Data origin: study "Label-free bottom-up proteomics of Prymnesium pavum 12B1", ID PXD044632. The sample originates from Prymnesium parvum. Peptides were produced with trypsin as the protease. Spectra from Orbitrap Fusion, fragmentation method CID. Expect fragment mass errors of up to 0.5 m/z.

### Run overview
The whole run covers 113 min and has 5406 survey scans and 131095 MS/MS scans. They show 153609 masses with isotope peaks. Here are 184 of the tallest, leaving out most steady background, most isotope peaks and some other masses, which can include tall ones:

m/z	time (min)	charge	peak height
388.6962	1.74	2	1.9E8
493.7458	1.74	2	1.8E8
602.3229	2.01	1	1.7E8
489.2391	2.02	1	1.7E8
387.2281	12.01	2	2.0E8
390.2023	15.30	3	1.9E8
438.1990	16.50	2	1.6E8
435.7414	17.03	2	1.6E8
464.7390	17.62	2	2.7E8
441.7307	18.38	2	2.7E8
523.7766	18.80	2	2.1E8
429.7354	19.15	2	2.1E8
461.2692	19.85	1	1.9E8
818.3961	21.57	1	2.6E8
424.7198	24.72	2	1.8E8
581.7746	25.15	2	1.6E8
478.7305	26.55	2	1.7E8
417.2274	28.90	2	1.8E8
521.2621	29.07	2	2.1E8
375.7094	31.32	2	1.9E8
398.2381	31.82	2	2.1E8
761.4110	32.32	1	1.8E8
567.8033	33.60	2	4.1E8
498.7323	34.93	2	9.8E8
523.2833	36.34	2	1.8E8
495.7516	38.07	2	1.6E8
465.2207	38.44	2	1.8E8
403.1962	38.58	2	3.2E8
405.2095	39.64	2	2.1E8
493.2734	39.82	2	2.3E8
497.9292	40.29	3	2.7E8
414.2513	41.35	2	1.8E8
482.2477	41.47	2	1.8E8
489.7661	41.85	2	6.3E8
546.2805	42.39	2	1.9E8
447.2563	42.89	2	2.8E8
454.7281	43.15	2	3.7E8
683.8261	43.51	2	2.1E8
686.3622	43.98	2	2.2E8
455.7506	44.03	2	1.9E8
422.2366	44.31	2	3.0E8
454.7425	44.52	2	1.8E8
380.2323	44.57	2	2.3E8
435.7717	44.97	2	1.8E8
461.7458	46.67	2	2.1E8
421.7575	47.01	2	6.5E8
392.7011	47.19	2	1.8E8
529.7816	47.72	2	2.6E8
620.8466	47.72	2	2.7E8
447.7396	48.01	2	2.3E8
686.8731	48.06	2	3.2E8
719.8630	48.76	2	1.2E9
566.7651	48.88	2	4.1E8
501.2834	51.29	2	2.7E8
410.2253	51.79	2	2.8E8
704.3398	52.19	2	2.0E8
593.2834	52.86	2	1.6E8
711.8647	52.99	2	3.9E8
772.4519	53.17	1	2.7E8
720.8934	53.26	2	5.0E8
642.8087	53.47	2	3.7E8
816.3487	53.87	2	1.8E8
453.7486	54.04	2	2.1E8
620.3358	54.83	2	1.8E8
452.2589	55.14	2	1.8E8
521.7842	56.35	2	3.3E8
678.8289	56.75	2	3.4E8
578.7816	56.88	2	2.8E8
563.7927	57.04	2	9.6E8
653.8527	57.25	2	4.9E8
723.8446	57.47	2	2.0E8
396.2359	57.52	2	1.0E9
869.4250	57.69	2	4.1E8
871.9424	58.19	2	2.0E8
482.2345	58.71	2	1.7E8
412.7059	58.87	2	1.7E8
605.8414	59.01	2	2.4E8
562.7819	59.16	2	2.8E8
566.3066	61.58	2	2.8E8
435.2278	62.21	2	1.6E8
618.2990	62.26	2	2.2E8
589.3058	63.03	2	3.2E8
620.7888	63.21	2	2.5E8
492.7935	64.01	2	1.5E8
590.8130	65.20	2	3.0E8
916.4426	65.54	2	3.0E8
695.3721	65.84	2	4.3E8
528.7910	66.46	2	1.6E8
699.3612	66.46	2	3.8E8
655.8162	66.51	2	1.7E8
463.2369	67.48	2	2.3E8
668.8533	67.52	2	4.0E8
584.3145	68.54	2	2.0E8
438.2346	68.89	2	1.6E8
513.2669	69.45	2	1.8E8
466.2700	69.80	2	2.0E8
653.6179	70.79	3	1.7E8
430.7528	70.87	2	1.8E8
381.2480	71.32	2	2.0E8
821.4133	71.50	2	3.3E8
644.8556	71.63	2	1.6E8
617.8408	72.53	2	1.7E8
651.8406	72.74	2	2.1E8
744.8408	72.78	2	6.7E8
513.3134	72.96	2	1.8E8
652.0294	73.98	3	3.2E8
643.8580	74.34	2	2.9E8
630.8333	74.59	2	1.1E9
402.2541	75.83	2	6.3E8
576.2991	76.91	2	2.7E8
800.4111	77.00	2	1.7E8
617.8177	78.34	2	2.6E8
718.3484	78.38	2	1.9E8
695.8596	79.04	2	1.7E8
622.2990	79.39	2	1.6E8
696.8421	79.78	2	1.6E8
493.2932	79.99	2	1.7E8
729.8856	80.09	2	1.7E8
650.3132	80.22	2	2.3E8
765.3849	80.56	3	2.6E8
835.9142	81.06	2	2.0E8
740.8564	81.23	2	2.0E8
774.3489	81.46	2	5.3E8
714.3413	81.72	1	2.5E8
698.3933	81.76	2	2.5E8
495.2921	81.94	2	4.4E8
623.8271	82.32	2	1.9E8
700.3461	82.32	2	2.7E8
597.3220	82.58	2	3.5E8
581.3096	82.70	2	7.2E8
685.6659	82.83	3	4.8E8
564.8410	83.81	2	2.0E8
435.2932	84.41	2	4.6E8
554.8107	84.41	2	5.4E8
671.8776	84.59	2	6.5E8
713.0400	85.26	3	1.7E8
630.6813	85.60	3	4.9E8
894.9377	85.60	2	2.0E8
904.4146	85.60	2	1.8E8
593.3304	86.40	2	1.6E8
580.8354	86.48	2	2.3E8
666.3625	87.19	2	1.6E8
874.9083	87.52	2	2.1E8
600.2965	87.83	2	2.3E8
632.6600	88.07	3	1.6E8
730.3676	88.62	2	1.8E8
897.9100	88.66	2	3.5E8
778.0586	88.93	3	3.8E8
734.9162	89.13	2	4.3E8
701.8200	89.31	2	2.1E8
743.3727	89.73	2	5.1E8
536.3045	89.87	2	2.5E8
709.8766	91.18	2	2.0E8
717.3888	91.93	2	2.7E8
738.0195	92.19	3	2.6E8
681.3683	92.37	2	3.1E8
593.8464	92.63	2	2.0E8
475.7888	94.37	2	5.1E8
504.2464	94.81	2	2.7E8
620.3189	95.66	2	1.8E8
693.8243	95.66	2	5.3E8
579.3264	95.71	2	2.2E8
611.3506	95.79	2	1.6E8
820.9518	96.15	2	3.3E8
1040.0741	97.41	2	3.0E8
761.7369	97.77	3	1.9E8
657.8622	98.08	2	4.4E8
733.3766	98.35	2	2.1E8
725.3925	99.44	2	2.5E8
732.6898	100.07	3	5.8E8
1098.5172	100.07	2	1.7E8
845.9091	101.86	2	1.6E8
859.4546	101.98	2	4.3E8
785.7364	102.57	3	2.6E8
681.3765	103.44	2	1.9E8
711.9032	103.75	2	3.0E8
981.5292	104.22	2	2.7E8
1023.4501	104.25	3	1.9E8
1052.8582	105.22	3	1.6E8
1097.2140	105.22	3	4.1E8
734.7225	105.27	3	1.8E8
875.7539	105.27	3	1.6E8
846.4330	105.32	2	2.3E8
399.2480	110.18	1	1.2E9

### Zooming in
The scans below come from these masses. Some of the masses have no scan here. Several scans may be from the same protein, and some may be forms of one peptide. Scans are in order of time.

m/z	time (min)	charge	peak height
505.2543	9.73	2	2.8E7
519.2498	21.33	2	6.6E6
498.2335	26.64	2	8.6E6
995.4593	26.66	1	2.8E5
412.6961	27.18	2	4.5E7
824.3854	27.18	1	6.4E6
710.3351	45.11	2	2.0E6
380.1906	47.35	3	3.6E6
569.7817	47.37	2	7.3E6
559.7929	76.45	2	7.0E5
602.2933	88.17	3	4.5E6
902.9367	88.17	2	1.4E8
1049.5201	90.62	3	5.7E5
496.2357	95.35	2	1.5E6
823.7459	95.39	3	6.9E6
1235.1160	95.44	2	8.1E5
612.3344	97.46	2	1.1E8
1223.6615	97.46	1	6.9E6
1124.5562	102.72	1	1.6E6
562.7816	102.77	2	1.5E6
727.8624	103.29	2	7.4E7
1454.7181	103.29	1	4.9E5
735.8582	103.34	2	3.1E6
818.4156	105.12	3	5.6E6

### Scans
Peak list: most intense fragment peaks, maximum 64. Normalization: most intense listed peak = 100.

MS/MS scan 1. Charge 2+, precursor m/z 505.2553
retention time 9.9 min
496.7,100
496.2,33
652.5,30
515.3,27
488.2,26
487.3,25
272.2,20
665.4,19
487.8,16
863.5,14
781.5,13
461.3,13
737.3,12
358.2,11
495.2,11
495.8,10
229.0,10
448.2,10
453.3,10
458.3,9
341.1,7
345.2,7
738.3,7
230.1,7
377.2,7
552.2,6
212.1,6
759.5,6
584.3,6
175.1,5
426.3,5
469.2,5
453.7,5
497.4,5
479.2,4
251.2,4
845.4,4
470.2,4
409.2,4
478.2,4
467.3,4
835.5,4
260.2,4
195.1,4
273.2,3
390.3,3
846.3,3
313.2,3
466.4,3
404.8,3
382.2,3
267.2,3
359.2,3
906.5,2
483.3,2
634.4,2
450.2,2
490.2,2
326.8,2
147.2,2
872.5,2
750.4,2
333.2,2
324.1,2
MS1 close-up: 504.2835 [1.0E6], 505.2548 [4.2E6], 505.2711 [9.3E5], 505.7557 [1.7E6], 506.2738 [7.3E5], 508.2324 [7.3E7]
Explained peaks:
mz,ion
147.2,y1 +K
260.2,y2 +L
458.3,y4 +PT
515.3,y5 +G
652.5,y6 +H
326.8,y6^2
781.5,y7 +E
448.2,y8^2 +N
229.0,b2 +NN
358.2,b3 +E
495.2,b4 +H
552.2,b5 +G
750.4,b7 +PT
863.5,b8 +L
634.4,y6-18
212.1,b2-17
341.1,b3-17
478.2,b4-17
845.4,b8-18
467.3,a4
835.5,a8
496.7,precursor-18^2
359.2,b3 13C
Candidates, best first:
#1 NNEHGPTLK (99%)
Protein: GST N-terminal domain-containing protein (AB1Y20_001968, A0AB34J7R3)

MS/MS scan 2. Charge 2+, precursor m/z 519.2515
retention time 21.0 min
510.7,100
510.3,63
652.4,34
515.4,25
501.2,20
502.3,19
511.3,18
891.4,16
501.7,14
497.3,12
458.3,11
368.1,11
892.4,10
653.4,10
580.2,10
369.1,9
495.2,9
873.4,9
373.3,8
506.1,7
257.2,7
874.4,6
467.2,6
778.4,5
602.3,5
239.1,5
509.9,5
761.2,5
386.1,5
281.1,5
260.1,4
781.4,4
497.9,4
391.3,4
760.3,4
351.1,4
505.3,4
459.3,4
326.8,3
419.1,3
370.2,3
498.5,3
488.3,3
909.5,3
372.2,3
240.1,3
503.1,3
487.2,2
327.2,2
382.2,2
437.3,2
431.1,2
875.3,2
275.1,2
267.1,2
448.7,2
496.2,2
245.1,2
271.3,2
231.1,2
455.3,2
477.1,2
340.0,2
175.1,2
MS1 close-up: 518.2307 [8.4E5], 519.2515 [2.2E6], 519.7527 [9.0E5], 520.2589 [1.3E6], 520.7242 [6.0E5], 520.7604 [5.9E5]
Against scan 1, this peptide measures about 27.99 Da heavier. Shared peaks include scan 1's y2, y4, y5, y6 and y7. Moved by the same mass: that scan's b2 to 257.2, b3 to 386.1, b5 to 580.2, b7 to 778.4, b8 to 891.4.
Explained peaks:
mz,ion
260.1,y2 +LK
458.3,y4 +PT
515.4,y5 +G
652.4,y6 +H
781.4,y7 +E
257.2,b2 +[Formyl]-NN
386.1,b3 +E
580.2,b5 +HG
778.4,b7 +PT
891.4,b8 +L
497.3,y5-18
239.1,b2-18
368.1,b3-18
505.3,b4-18
506.1,b4-17
760.3,b7-18
761.2,b7-17
873.4,b8-18
495.2,a4
510.7,precursor-18^2
459.3,y4 13C
653.4,y6 13C
892.4,b8 13C
Candidates, best first:
#1 [Formyl]-NNEHGPTLK (80%)
Protein: GST N-terminal domain-containing protein (AB1Y20_001968, A0AB34J7R3), if the peptide is right

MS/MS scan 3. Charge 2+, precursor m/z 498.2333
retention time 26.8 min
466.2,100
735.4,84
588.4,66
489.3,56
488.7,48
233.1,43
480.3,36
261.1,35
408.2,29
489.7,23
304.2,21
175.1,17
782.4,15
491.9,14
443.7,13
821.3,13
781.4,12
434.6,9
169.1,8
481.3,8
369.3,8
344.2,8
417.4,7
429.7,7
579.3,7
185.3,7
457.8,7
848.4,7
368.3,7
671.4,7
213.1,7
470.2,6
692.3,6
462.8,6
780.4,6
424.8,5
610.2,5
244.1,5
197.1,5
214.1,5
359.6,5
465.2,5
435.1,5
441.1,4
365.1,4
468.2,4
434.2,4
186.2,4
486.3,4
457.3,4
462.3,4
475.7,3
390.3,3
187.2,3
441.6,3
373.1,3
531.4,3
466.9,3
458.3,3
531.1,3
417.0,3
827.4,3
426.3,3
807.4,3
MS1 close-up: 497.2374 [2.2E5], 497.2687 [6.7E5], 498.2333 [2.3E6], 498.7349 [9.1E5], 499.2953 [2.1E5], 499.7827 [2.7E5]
Explained peaks:
mz,ion
175.1,y1 +R
304.2,y2 +E
417.4,y3 +L
588.4,y5 +GN
735.4,y6 +M[Oxidation]
848.4,y7 +L
261.1,b2 +M[Oxidation]L
408.2,b3 +M[Oxidation]
465.2,b4 +G
579.3,b5 +N
692.3,b6 +L
821.3,b7 +E
233.1,a2
489.3,precursor-18^2
Candidates, best first:
#1 M[Oxidation]LM[Oxidation]GNLER (99%)
Protein: GST N-terminal domain-containing protein (AB1Y20_001968, A0AB34J7R3)

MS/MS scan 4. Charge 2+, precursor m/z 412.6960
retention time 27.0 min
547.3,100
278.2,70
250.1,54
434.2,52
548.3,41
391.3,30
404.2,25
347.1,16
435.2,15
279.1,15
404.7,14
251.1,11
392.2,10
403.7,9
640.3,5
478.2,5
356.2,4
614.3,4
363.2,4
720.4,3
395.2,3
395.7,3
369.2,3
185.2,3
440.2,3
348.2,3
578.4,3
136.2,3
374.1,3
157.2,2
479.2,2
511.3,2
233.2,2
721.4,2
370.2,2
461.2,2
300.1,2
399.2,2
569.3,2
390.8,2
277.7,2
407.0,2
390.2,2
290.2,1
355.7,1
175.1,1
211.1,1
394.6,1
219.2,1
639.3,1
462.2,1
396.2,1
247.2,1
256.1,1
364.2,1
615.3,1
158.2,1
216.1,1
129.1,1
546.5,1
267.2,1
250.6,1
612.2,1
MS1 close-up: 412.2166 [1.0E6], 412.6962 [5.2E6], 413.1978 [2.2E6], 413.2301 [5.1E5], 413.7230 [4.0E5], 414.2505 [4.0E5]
Explained peaks:
mz,ion
347.1,y3 +GDR
434.2,y4 +S
547.3,y5 +L
278.2,b2 +NY
391.3,b3 +L
478.2,b4 +S
157.2,y1-18
374.1,b3-17
461.2,b4-17
250.1,a2
363.2,a3
403.7,precursor-18^2
136.2,Y immonium
392.2,b3 13C
435.2,y4 13C
548.3,y5 13C
Candidates, best first:
#1 NYLSGDR (99%)
Protein: GST N-terminal domain-containing protein (AB1Y20_001968, A0AB34J7R3)

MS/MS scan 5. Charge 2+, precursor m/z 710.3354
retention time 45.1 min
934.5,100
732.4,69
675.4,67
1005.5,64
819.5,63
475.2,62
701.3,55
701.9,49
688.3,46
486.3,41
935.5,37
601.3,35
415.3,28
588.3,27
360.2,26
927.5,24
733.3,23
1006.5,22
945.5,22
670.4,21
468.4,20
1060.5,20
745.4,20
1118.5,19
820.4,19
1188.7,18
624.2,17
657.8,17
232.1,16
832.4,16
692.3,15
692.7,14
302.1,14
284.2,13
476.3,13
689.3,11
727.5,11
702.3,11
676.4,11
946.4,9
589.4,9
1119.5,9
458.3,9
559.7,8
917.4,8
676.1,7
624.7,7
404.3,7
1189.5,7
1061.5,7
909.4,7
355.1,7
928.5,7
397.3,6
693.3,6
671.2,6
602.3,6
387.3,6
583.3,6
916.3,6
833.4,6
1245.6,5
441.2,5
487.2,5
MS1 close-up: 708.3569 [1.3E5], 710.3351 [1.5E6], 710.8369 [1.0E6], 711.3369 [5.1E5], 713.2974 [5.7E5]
Explained peaks:
mz,ion
232.1,y2 +GR
360.2,y3 +Q
475.2,y4 +D
588.3,y5 +L
675.4,y6 +S
732.4,y7 +G
819.5,y8 +S
934.5,y9 +D
1005.5,y10 +A
1118.5,y11 +L
559.7,y11^2
302.1,b3 +ATE
415.3,b4 +L
486.3,b5 +A
601.3,b6 +D
688.3,b7 +S
745.4,b8 +G
832.4,b9 +S
945.5,b10 +L
1060.5,b11 +D
1188.7,b12 +Q
1245.6,b13 +G
916.3,y9-18
284.2,b3-18
397.3,b4-18
468.4,b5-18
583.3,b6-18
670.4,b7-18
927.5,b10-18
387.3,a4
458.3,a5 or y4-17
701.3,precursor-18^2
476.3,y4 13C
487.2,b5 13C
589.4,y5 13C
602.3,b6 13C
671.2,b7-18 13C
689.3,b7 13C
733.3,y7 13C
820.4,y8 13C
833.4,b9 13C
928.5,b10-18 13C
935.5,y9 13C
946.4,b10 13C
1006.5,y10 13C
1061.5,b11 13C
1119.5,y11 13C
1189.5,b12 13C
Candidates, best first:
#1 ATELADSGSLDQGR (99%)
Protein: VWFA domain-containing protein (AB1Y20_001358, A0AB34KBT6)

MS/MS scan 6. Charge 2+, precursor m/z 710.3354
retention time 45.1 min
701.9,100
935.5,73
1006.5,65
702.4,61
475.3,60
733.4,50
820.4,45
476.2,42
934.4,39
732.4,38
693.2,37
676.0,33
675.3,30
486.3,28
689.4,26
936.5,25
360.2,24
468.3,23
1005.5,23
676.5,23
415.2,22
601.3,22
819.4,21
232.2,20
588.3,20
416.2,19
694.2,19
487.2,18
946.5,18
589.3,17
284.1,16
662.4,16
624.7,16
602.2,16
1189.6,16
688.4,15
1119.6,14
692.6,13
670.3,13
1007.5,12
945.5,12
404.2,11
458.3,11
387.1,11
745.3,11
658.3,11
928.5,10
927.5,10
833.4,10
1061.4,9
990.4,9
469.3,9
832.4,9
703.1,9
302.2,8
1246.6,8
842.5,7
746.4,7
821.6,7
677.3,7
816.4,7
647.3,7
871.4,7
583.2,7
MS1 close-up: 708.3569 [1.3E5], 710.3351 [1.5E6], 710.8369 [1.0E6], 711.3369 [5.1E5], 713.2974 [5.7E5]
Same precursor as scan 5 and at about the same time. The peaks in common include scan 5's y3, y4, y5, y6, y7, y8, y9 and y10.
Explained peaks:
mz,ion
232.2,y2 +GR
360.2,y3 +Q
475.3,y4 +D
588.3,y5 +L
675.3,y6 +S
732.4,y7 +G
819.4,y8 +S
934.4,y9 +D
1005.5,y10 +A
302.2,b3 +ATE
415.2,b4 +L
486.3,b5 +A
601.3,b6 +D
688.4,b7 +S
745.3,b8 +G
832.4,b9 +S
945.5,b10 +L
658.3,y6-17
284.1,b3-18
468.3,b5-18
583.2,b6-18
670.3,b7-18
927.5,b10-18
387.1,a4
458.3,a5
469.3,b5-18 13C
Candidates, best first:
#1 ATELADSGSLDQGR (99%)
Protein: VWFA domain-containing protein (AB1Y20_001358, A0AB34KBT6)

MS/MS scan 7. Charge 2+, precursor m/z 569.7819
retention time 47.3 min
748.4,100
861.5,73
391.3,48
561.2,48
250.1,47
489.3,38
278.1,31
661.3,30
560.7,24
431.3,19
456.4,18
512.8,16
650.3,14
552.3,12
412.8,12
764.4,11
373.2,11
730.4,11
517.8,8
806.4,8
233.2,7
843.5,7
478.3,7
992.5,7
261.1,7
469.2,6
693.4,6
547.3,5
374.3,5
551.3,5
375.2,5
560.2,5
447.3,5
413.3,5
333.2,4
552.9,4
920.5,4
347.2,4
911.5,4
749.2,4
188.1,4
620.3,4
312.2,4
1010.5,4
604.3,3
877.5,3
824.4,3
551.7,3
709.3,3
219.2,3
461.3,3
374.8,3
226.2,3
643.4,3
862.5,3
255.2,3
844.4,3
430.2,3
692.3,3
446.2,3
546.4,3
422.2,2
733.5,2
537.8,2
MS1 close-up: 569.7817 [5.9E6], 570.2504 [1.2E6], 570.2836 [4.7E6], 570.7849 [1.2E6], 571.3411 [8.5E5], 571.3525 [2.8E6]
Compared with scan 4, this peptide measures about 314.17 Da heavier. The peaks in common include scan 4's b2, b3 and b4. Shifted by that mass: scan 4's y3 to 661.3 (y5 here), y4 to 748.4 (y6 here), y5 to 861.5 (y7 here).
Explained peaks:
mz,ion
333.2,y2 +WK
489.3,y3 +R
604.3,y4 +D
661.3,y5 +G
748.4,y6 +S
861.5,y7 +L
431.3,y7^2
512.8,y8^2 +Y
278.1,b2 +NY
391.3,b3 +L
478.3,b4 +S
650.3,b6 +GD
806.4,b7 +R
992.5,b8 +W
643.4,y5-18
730.4,y6-18
843.5,y7-18
261.1,b2-17
373.2,b3-18
461.3,b4-17
250.1,a2
561.2,precursor-18^2
862.5,y7 13C
Candidates, best first:
#1 NYLSGDRWK (99%)
Protein: GST N-terminal domain-containing protein (AB1Y20_001968, A0AB34J7R3)

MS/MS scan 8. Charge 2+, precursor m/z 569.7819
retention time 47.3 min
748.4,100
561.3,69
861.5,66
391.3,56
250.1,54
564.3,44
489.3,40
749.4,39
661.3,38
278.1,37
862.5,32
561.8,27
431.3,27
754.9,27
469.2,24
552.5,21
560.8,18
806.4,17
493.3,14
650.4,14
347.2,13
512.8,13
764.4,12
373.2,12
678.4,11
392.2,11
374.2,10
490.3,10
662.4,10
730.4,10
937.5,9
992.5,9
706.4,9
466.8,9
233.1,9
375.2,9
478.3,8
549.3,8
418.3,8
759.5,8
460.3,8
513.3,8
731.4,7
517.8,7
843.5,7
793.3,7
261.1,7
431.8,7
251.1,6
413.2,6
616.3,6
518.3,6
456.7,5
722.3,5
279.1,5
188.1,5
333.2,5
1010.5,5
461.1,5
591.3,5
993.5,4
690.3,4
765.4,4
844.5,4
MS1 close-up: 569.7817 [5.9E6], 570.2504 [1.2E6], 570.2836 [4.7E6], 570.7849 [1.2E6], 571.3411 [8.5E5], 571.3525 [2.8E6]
Same precursor as scan 7 and at about the same time. Recurring here: that scan's b8, y2, y3, y5, y6, y7, y7^2 and y8^2.
Explained peaks:
mz,ion
333.2,y2 +WK
489.3,y3 +R
661.3,y5 +GD
748.4,y6 +S
861.5,y7 +L
431.3,y7^2
512.8,y8^2 +Y
278.1,b2 +NY
391.3,b3 +L
478.3,b4 +S
650.4,b6 +GD
806.4,b7 +R
992.5,b8 +W
730.4,y6-18
843.5,y7-18
261.1,b2-17
373.2,b3-18
460.3,b4-18
518.3,b5-17
250.1,a2
560.8,precursor-18^2
392.2,b3 13C
490.3,y3 13C
662.4,y5 13C
749.4,y6 13C
862.5,y7 13C
993.5,b8 13C
Candidates, best first:
#1 NYLSGDRWK (99%)
Protein: GST N-terminal domain-containing protein (AB1Y20_001968, A0AB34J7R3)

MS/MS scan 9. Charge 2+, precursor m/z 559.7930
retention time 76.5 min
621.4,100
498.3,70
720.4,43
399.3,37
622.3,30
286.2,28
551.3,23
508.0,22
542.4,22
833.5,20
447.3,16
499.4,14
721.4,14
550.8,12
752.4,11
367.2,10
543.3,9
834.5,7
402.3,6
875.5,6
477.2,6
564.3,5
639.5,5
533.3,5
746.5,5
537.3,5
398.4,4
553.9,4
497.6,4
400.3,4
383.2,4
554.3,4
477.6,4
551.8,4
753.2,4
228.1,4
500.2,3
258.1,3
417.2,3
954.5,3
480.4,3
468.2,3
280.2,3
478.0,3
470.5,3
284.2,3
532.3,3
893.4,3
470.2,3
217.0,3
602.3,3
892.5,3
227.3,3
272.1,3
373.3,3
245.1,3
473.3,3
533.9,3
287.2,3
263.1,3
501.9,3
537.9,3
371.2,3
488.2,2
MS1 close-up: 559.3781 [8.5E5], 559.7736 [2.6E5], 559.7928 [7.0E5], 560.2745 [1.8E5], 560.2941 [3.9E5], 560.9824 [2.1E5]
Explained peaks:
mz,ion
564.3,y4
621.4,y5 +G
720.4,y6 +V
833.5,y7 +L
286.2,b3 +DGL
399.3,b4 +L
498.3,b5 +V
537.3,b6-18
258.1,a3
371.2,a4
550.8,precursor-18^2
400.3,b4 13C
499.4,b5 13C
622.3,y5 13C
721.4,y6 13C
834.5,y7 13C
Candidates, best first:
#1 DGLLVGPYER (95%)
Protein: Dimethylglycine dehydrogenase (AB1Y20_013590, A0AB34IGQ2)

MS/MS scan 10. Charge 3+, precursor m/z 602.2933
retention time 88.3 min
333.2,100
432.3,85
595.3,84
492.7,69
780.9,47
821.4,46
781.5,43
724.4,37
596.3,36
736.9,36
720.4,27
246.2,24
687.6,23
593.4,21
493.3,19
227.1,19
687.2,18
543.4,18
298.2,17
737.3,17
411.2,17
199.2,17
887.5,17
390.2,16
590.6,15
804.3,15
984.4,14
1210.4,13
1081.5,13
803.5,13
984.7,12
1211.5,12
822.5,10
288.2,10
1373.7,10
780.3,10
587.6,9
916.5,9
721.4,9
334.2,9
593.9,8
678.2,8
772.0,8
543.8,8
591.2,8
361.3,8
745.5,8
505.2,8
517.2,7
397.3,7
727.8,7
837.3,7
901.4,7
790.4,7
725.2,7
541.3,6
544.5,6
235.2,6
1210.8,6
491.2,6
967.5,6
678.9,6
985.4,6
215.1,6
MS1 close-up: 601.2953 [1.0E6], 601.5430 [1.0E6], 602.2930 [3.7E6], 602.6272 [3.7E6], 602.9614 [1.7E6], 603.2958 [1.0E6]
Explained peaks:
mz,ion
246.2,y2 +AR
333.2,y3 +S
432.3,y4 +V
595.3,y5 +Y
298.2,y5^2
724.4,y6 +E
887.5,y7 +Y
984.4,y8 +P
492.7,y8^2
543.4,y9^2 +T
227.1,b2 +IL
505.2,b4 +DY
720.4,b6 +TN
821.4,b7 +T
411.2,b7^2
1081.5,b9 +PY
541.3,b9^2
1210.8,b10 +E
1373.7,b11 +Y
687.6,b11^2
736.9,b12^2 +V
780.3,b13^2 +S
967.5,y8-17
901.4,b8-17
199.2,a2
596.3,y5 13C
721.4,b6 13C
822.5,b7 13C
Candidates, best first:
#1 ILDYTNTPYEYVSAR (99%)
Protein: GST N-terminal domain-containing protein (AB1Y20_001968, A0AB34J7R3)

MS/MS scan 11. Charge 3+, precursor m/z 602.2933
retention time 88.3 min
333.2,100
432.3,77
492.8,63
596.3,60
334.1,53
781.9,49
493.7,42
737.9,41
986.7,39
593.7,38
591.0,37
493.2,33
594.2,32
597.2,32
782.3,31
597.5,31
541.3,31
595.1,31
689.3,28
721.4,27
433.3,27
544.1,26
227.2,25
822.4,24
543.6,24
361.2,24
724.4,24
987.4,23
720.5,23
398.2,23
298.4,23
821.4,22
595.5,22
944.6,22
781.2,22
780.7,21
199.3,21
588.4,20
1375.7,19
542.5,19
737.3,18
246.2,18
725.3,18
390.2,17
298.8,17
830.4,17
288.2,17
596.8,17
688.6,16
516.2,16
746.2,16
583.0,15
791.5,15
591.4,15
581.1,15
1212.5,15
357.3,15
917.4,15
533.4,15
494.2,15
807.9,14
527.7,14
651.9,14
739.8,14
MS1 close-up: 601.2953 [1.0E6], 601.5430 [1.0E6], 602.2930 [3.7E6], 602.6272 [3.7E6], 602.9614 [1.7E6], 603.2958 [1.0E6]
The same precursor as scan 10 and at about the same time. The peaks in common include that scan's b13^2, y2, y3, y4, y5^2, y6, y8^2 and y9^2.
Explained peaks:
mz,ion
246.2,y2 +AR
333.2,y3 +S
432.3,y4 +V
298.4,y5^2 +Y
724.4,y6 +E
492.8,y8^2 +PY
543.6,y9^2 +T
227.2,b2 +IL
720.5,b6
821.4,b7 +T
541.3,b9^2 +PY
737.3,b12^2 +EYV
780.7,b13^2 +S
591.4,y10-18^2
588.4,b5-18
199.3,a2
596.3,precursor-18^3
433.3,y4 13C
Candidates, best first:
#1 ILDYTNTPYEYVSAR (99%)
Protein: GST N-terminal domain-containing protein (AB1Y20_001968, A0AB34J7R3)

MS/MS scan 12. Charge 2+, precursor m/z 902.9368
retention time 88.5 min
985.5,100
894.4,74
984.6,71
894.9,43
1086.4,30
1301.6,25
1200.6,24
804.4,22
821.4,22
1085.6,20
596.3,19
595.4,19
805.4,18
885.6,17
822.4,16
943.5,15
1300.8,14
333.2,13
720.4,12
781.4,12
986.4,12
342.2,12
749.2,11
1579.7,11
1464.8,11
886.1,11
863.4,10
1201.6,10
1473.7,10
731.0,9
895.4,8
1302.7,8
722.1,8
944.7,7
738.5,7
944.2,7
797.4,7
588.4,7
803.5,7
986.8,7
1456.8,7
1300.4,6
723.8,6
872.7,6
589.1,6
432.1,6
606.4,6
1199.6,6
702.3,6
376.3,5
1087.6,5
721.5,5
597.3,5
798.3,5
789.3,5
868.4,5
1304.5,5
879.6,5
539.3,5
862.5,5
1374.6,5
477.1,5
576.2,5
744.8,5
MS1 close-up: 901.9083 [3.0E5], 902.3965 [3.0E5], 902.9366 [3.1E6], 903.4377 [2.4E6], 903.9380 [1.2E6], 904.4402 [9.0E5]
Same neutral mass as scan 10, in a different charge state and at about the same time. Shared peaks include that scan's b6, b7, y3, y5 and y8.
Explained peaks:
mz,ion
333.2,y3 +SAR
595.4,y5 +YV
984.6,y8 +PYE
1085.6,y9 +T
1199.6,y10 +N
1300.8,y11 +T
342.2,b3 +ILD
606.4,b5 +YT
720.4,b6 +N
821.4,b7 +T
588.4,b5-18
702.3,b6-18
803.5,b7-18
804.4,b7-17
894.4,precursor-18^2
894.9,precursor-17^2
721.5,b6 13C
Candidates, best first:
#1 ILDYTNTPYEYVSAR (99%)
Protein: GST N-terminal domain-containing protein (AB1Y20_001968, A0AB34J7R3)

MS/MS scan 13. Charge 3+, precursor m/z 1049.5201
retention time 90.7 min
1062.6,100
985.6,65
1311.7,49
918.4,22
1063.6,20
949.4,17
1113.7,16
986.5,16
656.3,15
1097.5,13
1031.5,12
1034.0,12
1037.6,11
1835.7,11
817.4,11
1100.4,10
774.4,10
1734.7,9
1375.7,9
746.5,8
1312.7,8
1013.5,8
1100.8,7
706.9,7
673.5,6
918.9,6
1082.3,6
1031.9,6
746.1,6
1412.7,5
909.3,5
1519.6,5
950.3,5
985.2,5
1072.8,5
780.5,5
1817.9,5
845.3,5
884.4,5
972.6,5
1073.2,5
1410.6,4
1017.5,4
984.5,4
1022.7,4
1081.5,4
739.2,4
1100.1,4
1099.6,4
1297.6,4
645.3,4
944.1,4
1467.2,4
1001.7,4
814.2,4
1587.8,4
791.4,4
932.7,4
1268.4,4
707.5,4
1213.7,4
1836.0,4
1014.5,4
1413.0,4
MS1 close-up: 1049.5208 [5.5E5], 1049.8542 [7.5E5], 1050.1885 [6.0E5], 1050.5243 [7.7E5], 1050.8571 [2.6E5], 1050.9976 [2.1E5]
Explained peaks:
mz,ion
645.3,y5
746.5,y6 +T
817.4,y7 +A
985.6,y9 +PA
1113.7,y11 +GA
1311.7,y13 +PT
656.3,y13^2
1412.7,y14 +T
706.9,y14^2
944.1,y19^2
1099.6,y22^2 +LPT
791.4,b7
949.4,b9 +SA
1062.6,b10 +L
1375.7,b13 +PTD
1519.6,b15 +SG
1734.7,b17 +SQ
1836.0,b18 +T
918.4,b18^2
1017.5,b20^2 +PT
1081.5,b22^2 +GA
1034.0,y21-18^2
774.4,b7-17
1817.9,b18-18
950.3,b9 13C
986.5,y9 13C
1063.6,b10 13C
1312.7,y13 13C
Candidates, best first:
#1 [Acetyl]-AALLNEHSALPTDSGSQTPTGAPAATEQQLK (90%)
Protein: VWFA domain-containing protein (AB1Y20_001358, A0AB34KBT6)

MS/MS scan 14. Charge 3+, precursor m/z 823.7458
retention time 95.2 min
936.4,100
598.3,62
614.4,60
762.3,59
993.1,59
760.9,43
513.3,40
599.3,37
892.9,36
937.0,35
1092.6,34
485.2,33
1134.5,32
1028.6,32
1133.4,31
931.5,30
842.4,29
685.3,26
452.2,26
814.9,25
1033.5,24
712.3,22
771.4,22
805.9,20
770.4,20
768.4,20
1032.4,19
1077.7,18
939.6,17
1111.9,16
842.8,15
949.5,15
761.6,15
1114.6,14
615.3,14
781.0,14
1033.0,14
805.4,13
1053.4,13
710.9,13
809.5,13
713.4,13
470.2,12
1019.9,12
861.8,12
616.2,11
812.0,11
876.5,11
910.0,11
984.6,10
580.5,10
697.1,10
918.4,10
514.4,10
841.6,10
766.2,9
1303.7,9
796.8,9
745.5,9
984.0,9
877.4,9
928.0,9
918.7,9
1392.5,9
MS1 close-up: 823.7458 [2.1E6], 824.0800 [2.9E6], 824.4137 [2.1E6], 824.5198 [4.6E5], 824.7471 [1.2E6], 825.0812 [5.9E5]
Explained peaks:
mz,ion
452.2,y4
712.3,y6 +IM[Oxidation]
470.2,y8^2 +LN
1053.4,y9 +N
697.1,y12^2 +PEL
760.9,y13^2 +K
842.4,y14^2 +Y
892.9,y15^2 +T
993.1,y17^2 +LS
1028.6,y18^2 +A
1092.6,y19^2 +Q
485.2,b5
598.3,b6 +L
685.3,b7 +S
949.5,b9 +TY
1077.7,b10 +K
1303.7,b12 +PE
766.2,b14^2 +LN
768.4,b8-18
931.5,b9-18
936.4,y16^2 or b17^2
713.4,y6 13C
Candidates, best first:
#1 DAVQALSTYKPELNLNIM[Oxidation]GM[Oxidation]TK (99%)
Protein: GST N-terminal domain-containing protein (AB1Y20_001968, A0AB34J7R3)

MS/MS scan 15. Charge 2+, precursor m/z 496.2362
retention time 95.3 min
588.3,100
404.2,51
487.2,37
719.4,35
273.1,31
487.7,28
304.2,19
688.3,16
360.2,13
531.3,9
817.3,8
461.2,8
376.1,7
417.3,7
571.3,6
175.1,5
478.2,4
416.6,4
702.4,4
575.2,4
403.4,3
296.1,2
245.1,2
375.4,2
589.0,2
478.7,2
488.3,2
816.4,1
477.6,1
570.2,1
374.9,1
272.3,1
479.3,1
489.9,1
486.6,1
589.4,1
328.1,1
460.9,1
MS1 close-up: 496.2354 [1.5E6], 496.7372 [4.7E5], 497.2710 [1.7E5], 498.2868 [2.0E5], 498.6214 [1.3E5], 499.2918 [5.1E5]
Compared with scan 3, this peptide measures about 3.99 Da lighter. The peaks in common include scan 3's y1, y2, y3 and y5. Shifted by that mass: scan 3's b3 to 404.2, b4 to 461.2, b5 to 575.2, b6 to 688.3, b7 to 817.3.
Explained peaks:
mz,ion
175.1,y1 +R
304.2,y2 +E
417.3,y3 +L
531.3,y4 +N
588.3,y5 +G
719.4,y6 +M
360.2,y6^2
416.6,y7^2 +L
273.1,b2 +[Formyl]-ML
404.2,b3 +M
461.2,b4 +G
575.2,b5 +N
688.3,b6 +L
817.3,b7 +E
571.3,y5-17
702.4,y6-17
376.1,a3
487.2,precursor-18^2
Candidates, best first:
#1 [Formyl]-MLMGNLER (90%)
Protein: GST N-terminal domain-containing protein (AB1Y20_001968, A0AB34J7R3)

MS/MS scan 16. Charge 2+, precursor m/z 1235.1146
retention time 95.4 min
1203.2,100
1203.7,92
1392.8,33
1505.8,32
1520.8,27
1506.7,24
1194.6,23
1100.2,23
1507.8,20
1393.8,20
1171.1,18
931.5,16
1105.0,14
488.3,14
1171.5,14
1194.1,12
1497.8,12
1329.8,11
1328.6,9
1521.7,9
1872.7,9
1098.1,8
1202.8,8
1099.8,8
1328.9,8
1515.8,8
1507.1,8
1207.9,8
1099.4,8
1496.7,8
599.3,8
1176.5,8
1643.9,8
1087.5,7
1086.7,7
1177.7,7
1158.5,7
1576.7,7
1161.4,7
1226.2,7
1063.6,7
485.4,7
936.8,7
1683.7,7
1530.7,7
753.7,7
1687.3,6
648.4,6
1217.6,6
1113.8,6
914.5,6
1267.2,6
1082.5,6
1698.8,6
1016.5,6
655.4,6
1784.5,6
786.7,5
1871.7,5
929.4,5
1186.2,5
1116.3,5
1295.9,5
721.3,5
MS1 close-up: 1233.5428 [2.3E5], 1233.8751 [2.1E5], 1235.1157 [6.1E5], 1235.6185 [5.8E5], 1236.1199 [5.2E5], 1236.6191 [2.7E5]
Explained peaks:
mz,ion
599.3,y5
648.4,y11^2
1392.8,y12 +P
1520.8,y13 +K
1683.7,y14 +Y
1871.7,y16 +ST
485.4,b5
1530.7,b14
1643.9,b15 +L
931.5,b9-18
1226.2,precursor-18^2
1393.8,y12 13C
1521.7,y13 13C
Candidates, best first:
#1 DAVQALSTYKPELNLNIM[Oxidation]GM[Oxidation]TK (90%)
Protein: GST N-terminal domain-containing protein (AB1Y20_001968, A0AB34J7R3)

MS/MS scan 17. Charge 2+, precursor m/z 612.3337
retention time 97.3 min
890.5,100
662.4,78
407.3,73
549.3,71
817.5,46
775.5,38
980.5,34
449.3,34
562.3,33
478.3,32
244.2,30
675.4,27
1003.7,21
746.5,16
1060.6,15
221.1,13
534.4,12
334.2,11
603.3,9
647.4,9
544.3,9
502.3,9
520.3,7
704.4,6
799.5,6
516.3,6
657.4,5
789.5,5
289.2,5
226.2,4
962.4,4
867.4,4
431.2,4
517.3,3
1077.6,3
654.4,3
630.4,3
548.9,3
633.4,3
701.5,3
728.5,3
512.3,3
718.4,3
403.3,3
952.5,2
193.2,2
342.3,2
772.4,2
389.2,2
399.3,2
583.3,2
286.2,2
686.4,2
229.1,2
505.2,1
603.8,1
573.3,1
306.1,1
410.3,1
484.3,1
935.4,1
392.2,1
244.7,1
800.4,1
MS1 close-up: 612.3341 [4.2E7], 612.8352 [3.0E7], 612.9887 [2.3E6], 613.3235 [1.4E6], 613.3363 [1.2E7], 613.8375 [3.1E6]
Explained peaks:
mz,ion
244.2,y2 +PK
407.3,y3 +Y
478.3,y4 +A
549.3,y5 +A
662.4,y6 +L
775.5,y7 +L
890.5,y8 +D
1003.7,y9 +I
502.3,y9^2
1060.6,y10 +G
221.1,b2 +YG
334.2,b3 +I
449.3,b4 +D
562.3,b5 +L
675.4,b6 +L
746.5,b7 +A
817.5,b8 +A
980.5,b9 +Y
1077.6,b10 +P
226.2,y2-18
431.2,b4-18
544.3,b5-18
657.4,b6-18
728.5,b7-18
799.5,b8-18
193.2,a2
534.4,a5
647.4,a6
718.4,a7
789.5,a8
952.5,a9
603.3,precursor-18^2
800.4,b8-18 13C
Candidates, best first:
#1 YGIDLLAAYPK (99%)
Protein: GST N-terminal domain-containing protein (AB1Y20_001968, A0AB34J7R3)

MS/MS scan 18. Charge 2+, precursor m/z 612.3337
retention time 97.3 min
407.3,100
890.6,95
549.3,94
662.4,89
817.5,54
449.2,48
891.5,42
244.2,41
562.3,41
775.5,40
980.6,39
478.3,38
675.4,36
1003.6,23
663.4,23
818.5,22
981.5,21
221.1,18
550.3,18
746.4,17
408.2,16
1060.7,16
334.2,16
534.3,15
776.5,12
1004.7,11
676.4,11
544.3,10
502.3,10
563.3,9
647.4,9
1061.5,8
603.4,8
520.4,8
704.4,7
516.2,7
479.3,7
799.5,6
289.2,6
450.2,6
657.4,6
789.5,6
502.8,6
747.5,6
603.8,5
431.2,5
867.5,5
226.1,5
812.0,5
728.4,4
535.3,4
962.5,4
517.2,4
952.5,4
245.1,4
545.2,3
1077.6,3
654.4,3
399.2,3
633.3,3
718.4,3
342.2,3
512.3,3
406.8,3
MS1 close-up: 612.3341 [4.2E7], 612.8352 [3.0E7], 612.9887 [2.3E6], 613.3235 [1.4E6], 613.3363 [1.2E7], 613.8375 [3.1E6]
Same precursor as scan 17 and at about the same time. Recurring here: scan 17's y4, y5, y6, y7, y8, y9, y9^2 and y10.
Explained peaks:
mz,ion
244.2,y2 +PK
407.3,y3 +Y
478.3,y4 +A
549.3,y5 +A
662.4,y6 +L
775.5,y7 +L
890.6,y8 +D
1003.6,y9 +I
502.3,y9^2
1060.7,y10 +G
221.1,b2 +YG
334.2,b3 +I
449.2,b4 +D
562.3,b5 +L
675.4,b6 +L
746.4,b7 +A
817.5,b8 +A
980.6,b9 +Y
1077.6,b10 +P
226.1,y2-18
431.2,b4-18
544.3,b5-18
657.4,b6-18
728.4,b7-18
799.5,b8-18
962.5,b9-18
647.4,a6
718.4,a7
789.5,a8
952.5,a9
603.4,precursor-18^2
408.2,y3 13C
450.2,b4 13C
479.3,y4 13C
545.2,b5-18 13C
550.3,y5 13C
563.3,b5 13C
663.4,y6 13C
676.4,b6 13C
747.5,b7 13C
776.5,y7 13C
818.5,b8 13C
891.5,y8 13C
981.5,b9 13C
1004.7,y9 13C
1061.5,y10 13C
Candidates, best first:
#1 YGIDLLAAYPK (99%)
Protein: GST N-terminal domain-containing protein (AB1Y20_001968, A0AB34J7R3)

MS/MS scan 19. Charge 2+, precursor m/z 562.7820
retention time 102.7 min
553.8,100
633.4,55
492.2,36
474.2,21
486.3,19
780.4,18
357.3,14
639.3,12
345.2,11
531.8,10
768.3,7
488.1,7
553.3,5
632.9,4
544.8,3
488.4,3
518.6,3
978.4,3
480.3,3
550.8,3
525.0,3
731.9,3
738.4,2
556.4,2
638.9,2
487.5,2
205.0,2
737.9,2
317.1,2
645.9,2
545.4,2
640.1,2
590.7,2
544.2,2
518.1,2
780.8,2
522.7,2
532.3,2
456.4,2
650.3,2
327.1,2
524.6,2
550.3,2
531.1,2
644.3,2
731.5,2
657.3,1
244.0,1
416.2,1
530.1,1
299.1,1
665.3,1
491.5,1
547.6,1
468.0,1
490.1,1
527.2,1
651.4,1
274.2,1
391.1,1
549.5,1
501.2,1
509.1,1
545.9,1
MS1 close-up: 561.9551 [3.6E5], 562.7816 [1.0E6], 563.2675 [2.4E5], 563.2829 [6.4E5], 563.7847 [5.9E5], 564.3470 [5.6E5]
Explained peaks:
mz,ion
357.3,y3 +PLK
486.3,y4 +E
633.4,y5 +F
780.4,y6 +F
345.2,b3 +[Formyl]-TNT
492.2,b4 +F
639.3,b5 +F
768.3,b6 +E
978.4,b8 +PL
474.2,b4-18
553.8,precursor-18^2
487.5,y4 13C
Candidates, best first:
#1 [Formyl]-TNTFFEPLK (90%)
Protein: GST N-terminal domain-containing protein (AB1Y20_001968, A0AB34J7R3)

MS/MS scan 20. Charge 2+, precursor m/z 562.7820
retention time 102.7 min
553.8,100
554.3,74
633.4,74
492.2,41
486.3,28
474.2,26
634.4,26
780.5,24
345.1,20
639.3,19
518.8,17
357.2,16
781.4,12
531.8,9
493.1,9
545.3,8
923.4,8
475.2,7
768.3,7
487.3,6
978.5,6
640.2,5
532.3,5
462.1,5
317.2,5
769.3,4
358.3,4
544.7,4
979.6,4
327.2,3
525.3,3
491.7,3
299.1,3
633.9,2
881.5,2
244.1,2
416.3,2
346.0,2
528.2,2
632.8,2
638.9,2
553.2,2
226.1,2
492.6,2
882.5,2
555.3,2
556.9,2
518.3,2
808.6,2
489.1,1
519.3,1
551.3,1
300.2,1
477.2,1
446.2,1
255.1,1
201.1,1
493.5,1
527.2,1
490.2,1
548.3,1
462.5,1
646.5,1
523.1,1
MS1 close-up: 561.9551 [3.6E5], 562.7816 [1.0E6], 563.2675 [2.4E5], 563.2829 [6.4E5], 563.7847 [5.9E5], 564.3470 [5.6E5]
The same precursor as scan 19 and at about the same time. Recurring here: that scan's b3, b4, b5, b6, y3, y4, y5 and y6.
Explained peaks:
mz,ion
357.2,y3 +PLK
486.3,y4 +E
633.4,y5 +F
780.5,y6 +F
881.5,y7 +T
244.1,b2 +[Formyl]-TN
345.1,b3 +T
492.2,b4 +F
639.3,b5 +F
768.3,b6 +E
327.2,b3-18
474.2,b4-18
553.8,precursor-18^2
358.3,y3 13C
487.3,y4 13C
640.2,b5 13C
769.3,b6 13C
781.4,y6 13C
882.5,y7 13C
Candidates, best first:
#1 [Formyl]-TNTFFEPLK (90%)
Protein: GST N-terminal domain-containing protein (AB1Y20_001968, A0AB34J7R3)

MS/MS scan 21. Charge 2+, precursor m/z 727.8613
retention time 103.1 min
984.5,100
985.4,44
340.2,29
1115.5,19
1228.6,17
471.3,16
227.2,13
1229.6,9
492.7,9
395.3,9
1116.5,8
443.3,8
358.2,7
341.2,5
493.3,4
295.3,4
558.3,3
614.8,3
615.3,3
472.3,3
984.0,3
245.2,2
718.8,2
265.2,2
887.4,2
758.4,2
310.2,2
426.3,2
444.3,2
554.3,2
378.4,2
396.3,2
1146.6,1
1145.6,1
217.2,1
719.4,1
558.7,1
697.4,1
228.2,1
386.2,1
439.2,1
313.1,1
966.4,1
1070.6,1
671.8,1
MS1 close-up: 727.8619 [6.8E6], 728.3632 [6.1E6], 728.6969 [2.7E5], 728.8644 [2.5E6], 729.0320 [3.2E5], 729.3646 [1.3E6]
Explained peaks:
mz,ion
439.2,y3 +EYK
984.5,y8
492.7,y8^2
1115.5,y9 +M
558.3,y9^2
1228.6,y10 +L
614.8,y10^2
227.2,b2 +LL
340.2,b3 +L
471.3,b4 +M
443.3,a4
718.8,precursor-18^2
472.3,b4 13C
985.4,y8 13C
1116.5,y9 13C
1229.6,y10 13C
Candidates, best first:
#1 LLLMPEGFDEYK (99%)
Protein: GST N-terminal domain-containing protein (AB1Y20_001968, A0AB34J7R3)

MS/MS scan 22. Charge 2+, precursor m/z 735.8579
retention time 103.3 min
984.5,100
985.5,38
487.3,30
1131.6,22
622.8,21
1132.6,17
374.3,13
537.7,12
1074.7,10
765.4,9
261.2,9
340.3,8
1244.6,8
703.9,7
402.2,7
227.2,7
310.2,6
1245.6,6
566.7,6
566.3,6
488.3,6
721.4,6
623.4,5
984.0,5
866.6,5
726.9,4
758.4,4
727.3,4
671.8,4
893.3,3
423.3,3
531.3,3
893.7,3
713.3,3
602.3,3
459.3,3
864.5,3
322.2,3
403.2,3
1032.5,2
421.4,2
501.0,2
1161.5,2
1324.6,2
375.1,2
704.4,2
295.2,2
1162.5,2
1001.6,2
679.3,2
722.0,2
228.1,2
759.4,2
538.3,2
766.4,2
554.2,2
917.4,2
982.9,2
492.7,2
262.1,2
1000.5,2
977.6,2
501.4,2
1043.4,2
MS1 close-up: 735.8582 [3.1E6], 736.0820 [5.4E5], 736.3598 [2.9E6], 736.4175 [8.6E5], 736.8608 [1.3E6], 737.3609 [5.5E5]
Against scan 21, the neutral mass is about 15.99 Da heavier. Recurring here: that scan's b2, b3 and y8. Shifted by that mass, divided by the ion's charge: scan 21's b4 to 487.3, y9 to 1131.6, y10 to 1244.6, y10^2 to 622.8.
Explained peaks:
mz,ion
310.2,y2 +YK
758.4,y6
984.5,y8 +PE
1131.6,y9 +M[Oxidation]
1244.6,y10 +L
622.8,y10^2
679.3,y11^2 +L
227.2,b2 +LL
340.3,b3 +L
487.3,b4 +M[Oxidation]
713.3,b6 +PE
917.4,b8 +GF
1032.5,b9 +D
1161.5,b10 +E
1324.6,b11 +Y
322.2,b3-18
459.3,a4
726.9,precursor-18^2
488.3,b4 13C
759.4,y6 13C
985.5,y8 13C
1132.6,y9 13C
1245.6,y10 13C
Candidates, best first:
#1 LLLM[Oxidation]PEGFDEYK (99%)
Protein: GST N-terminal domain-containing protein (AB1Y20_001968, A0AB34J7R3)

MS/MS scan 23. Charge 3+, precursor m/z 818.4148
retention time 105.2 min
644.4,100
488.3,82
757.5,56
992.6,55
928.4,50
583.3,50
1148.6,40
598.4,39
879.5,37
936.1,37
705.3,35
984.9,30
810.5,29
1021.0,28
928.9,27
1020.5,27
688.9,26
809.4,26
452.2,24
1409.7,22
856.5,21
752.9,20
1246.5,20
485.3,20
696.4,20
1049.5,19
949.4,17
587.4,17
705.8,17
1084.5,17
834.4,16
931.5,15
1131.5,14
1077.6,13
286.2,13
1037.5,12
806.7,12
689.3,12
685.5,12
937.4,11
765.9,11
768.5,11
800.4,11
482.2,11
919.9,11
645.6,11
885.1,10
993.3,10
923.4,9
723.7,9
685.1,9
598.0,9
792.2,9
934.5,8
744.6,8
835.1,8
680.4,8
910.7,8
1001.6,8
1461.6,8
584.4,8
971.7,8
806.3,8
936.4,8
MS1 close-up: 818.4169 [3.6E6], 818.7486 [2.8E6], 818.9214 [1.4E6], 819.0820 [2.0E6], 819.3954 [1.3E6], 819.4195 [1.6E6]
Relative to scan 14, the neutral mass is about 15.99 Da lighter. Recurring here: that scan's b5, b6, b7, b9, b10, b14^2 and y4. Shifted by that mass, divided by the ion's charge: scan 14's y6 to 696.4, y9 to 1037.5, y12^2 to 688.9, y13^2 to 752.9, y14^2 to 834.4.
Explained peaks:
mz,ion
452.2,y4
583.3,y5 +M
696.4,y6 +I
810.5,y7 +N
923.4,y8 +L
1037.5,y9 +N
688.9,y12^2 +PEL
752.9,y13^2 +K
834.4,y14^2 +Y
885.1,y15^2 +T
928.4,y16^2 +S
984.9,y17^2 +L
1084.5,y19^2 +QA
723.7,y19^3
286.2,b3 +DAV
485.3,b5 +QA
598.4,b6 +L
685.5,b7 +S
949.4,b9 +TY
1077.6,b10 +K
765.9,b14^2
879.5,b16^2 +LN
936.1,b17^2 +I
1001.6,b18^2 +M
768.5,b8-18
931.5,b9-18
992.6,b18-18^2
1020.5,y9-17 or y18^2
584.4,y5 13C
Candidates, best first:
#1 DAVQALSTYKPELNLNIMGM[Oxidation]TK (95%)
Protein: GST N-terminal domain-containing protein (AB1Y20_001968, A0AB34J7R3)

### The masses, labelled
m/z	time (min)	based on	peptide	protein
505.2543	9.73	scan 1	NNEHGPTLK	GST N-terminal domain-containing protein (A0AB34J7R3)
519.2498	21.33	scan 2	[Formyl]-NNEHGPTLK (uncertain)	GST N-terminal domain-containing protein (A0AB34J7R3), if the peptide is right
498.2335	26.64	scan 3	M[Oxidation]LM[Oxidation]GNLER	GST N-terminal domain-containing protein (A0AB34J7R3)
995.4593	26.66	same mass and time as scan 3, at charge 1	M[Oxidation]LM[Oxidation]GNLER	GST N-terminal domain-containing protein (A0AB34J7R3)
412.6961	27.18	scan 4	NYLSGDR	GST N-terminal domain-containing protein (A0AB34J7R3)
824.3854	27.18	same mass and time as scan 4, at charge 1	NYLSGDR	GST N-terminal domain-containing protein (A0AB34J7R3)
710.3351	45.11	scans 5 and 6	ATELADSGSLDQGR	VWFA domain-containing protein (A0AB34KBT6)
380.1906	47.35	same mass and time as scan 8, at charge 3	NYLSGDRWK	GST N-terminal domain-containing protein (A0AB34J7R3)
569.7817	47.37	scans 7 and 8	NYLSGDRWK	GST N-terminal domain-containing protein (A0AB34J7R3)
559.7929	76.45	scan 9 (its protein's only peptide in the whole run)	DGLLVGPYER	Dimethylglycine dehydrogenase (A0AB34IGQ2) (rests on one peptide)
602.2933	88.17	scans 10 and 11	ILDYTNTPYEYVSAR	GST N-terminal domain-containing protein (A0AB34J7R3)
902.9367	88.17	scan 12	ILDYTNTPYEYVSAR	GST N-terminal domain-containing protein (A0AB34J7R3)
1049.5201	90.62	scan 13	[Acetyl]-AALLNEHSALPTDSGSQTPTGAPAATEQQLK	VWFA domain-containing protein (A0AB34KBT6)
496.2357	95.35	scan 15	[Formyl]-MLMGNLER	GST N-terminal domain-containing protein (A0AB34J7R3)
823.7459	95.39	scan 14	DAVQALSTYKPELNLNIM[Oxidation]GM[Oxidation]TK	GST N-terminal domain-containing protein (A0AB34J7R3)
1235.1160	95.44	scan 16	DAVQALSTYKPELNLNIM[Oxidation]GM[Oxidation]TK	GST N-terminal domain-containing protein (A0AB34J7R3)
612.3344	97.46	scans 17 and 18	YGIDLLAAYPK	GST N-terminal domain-containing protein (A0AB34J7R3)
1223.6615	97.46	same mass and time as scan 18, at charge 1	YGIDLLAAYPK	GST N-terminal domain-containing protein (A0AB34J7R3)
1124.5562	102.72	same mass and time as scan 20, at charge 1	[Formyl]-TNTFFEPLK	GST N-terminal domain-containing protein (A0AB34J7R3)
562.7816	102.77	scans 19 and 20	[Formyl]-TNTFFEPLK	GST N-terminal domain-containing protein (A0AB34J7R3)
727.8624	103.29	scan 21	LLLMPEGFDEYK	GST N-terminal domain-containing protein (A0AB34J7R3)
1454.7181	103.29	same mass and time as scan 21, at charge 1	LLLMPEGFDEYK	GST N-terminal domain-containing protein (A0AB34J7R3)
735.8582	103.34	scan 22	LLLM[Oxidation]PEGFDEYK	GST N-terminal domain-containing protein (A0AB34J7R3)
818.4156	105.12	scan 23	DAVQALSTYKPELNLNIMGM[Oxidation]TK	GST N-terminal domain-containing protein (A0AB34J7R3)

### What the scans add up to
- Scans 1, 3, 4, 7, 8, 10, 11, 12, 14, 15, 16, 17, 18, 19, 20, 21, 22 and 23: 9 peptides of GST N-terminal domain-containing protein (AB1Y20_001968, A0AB34J7R3). These scans cover residues 20-34, 77-88, 107-132, 159-167, 170-180 and 186-207 of its 216 residues. Scan 2 may belong here too.
- Scans 5, 6 and 13: 2 peptides of VWFA domain-containing protein (AB1Y20_001358, A0AB34KBT6). These scans cover residues 2-32 and 378-391 of its 531 residues.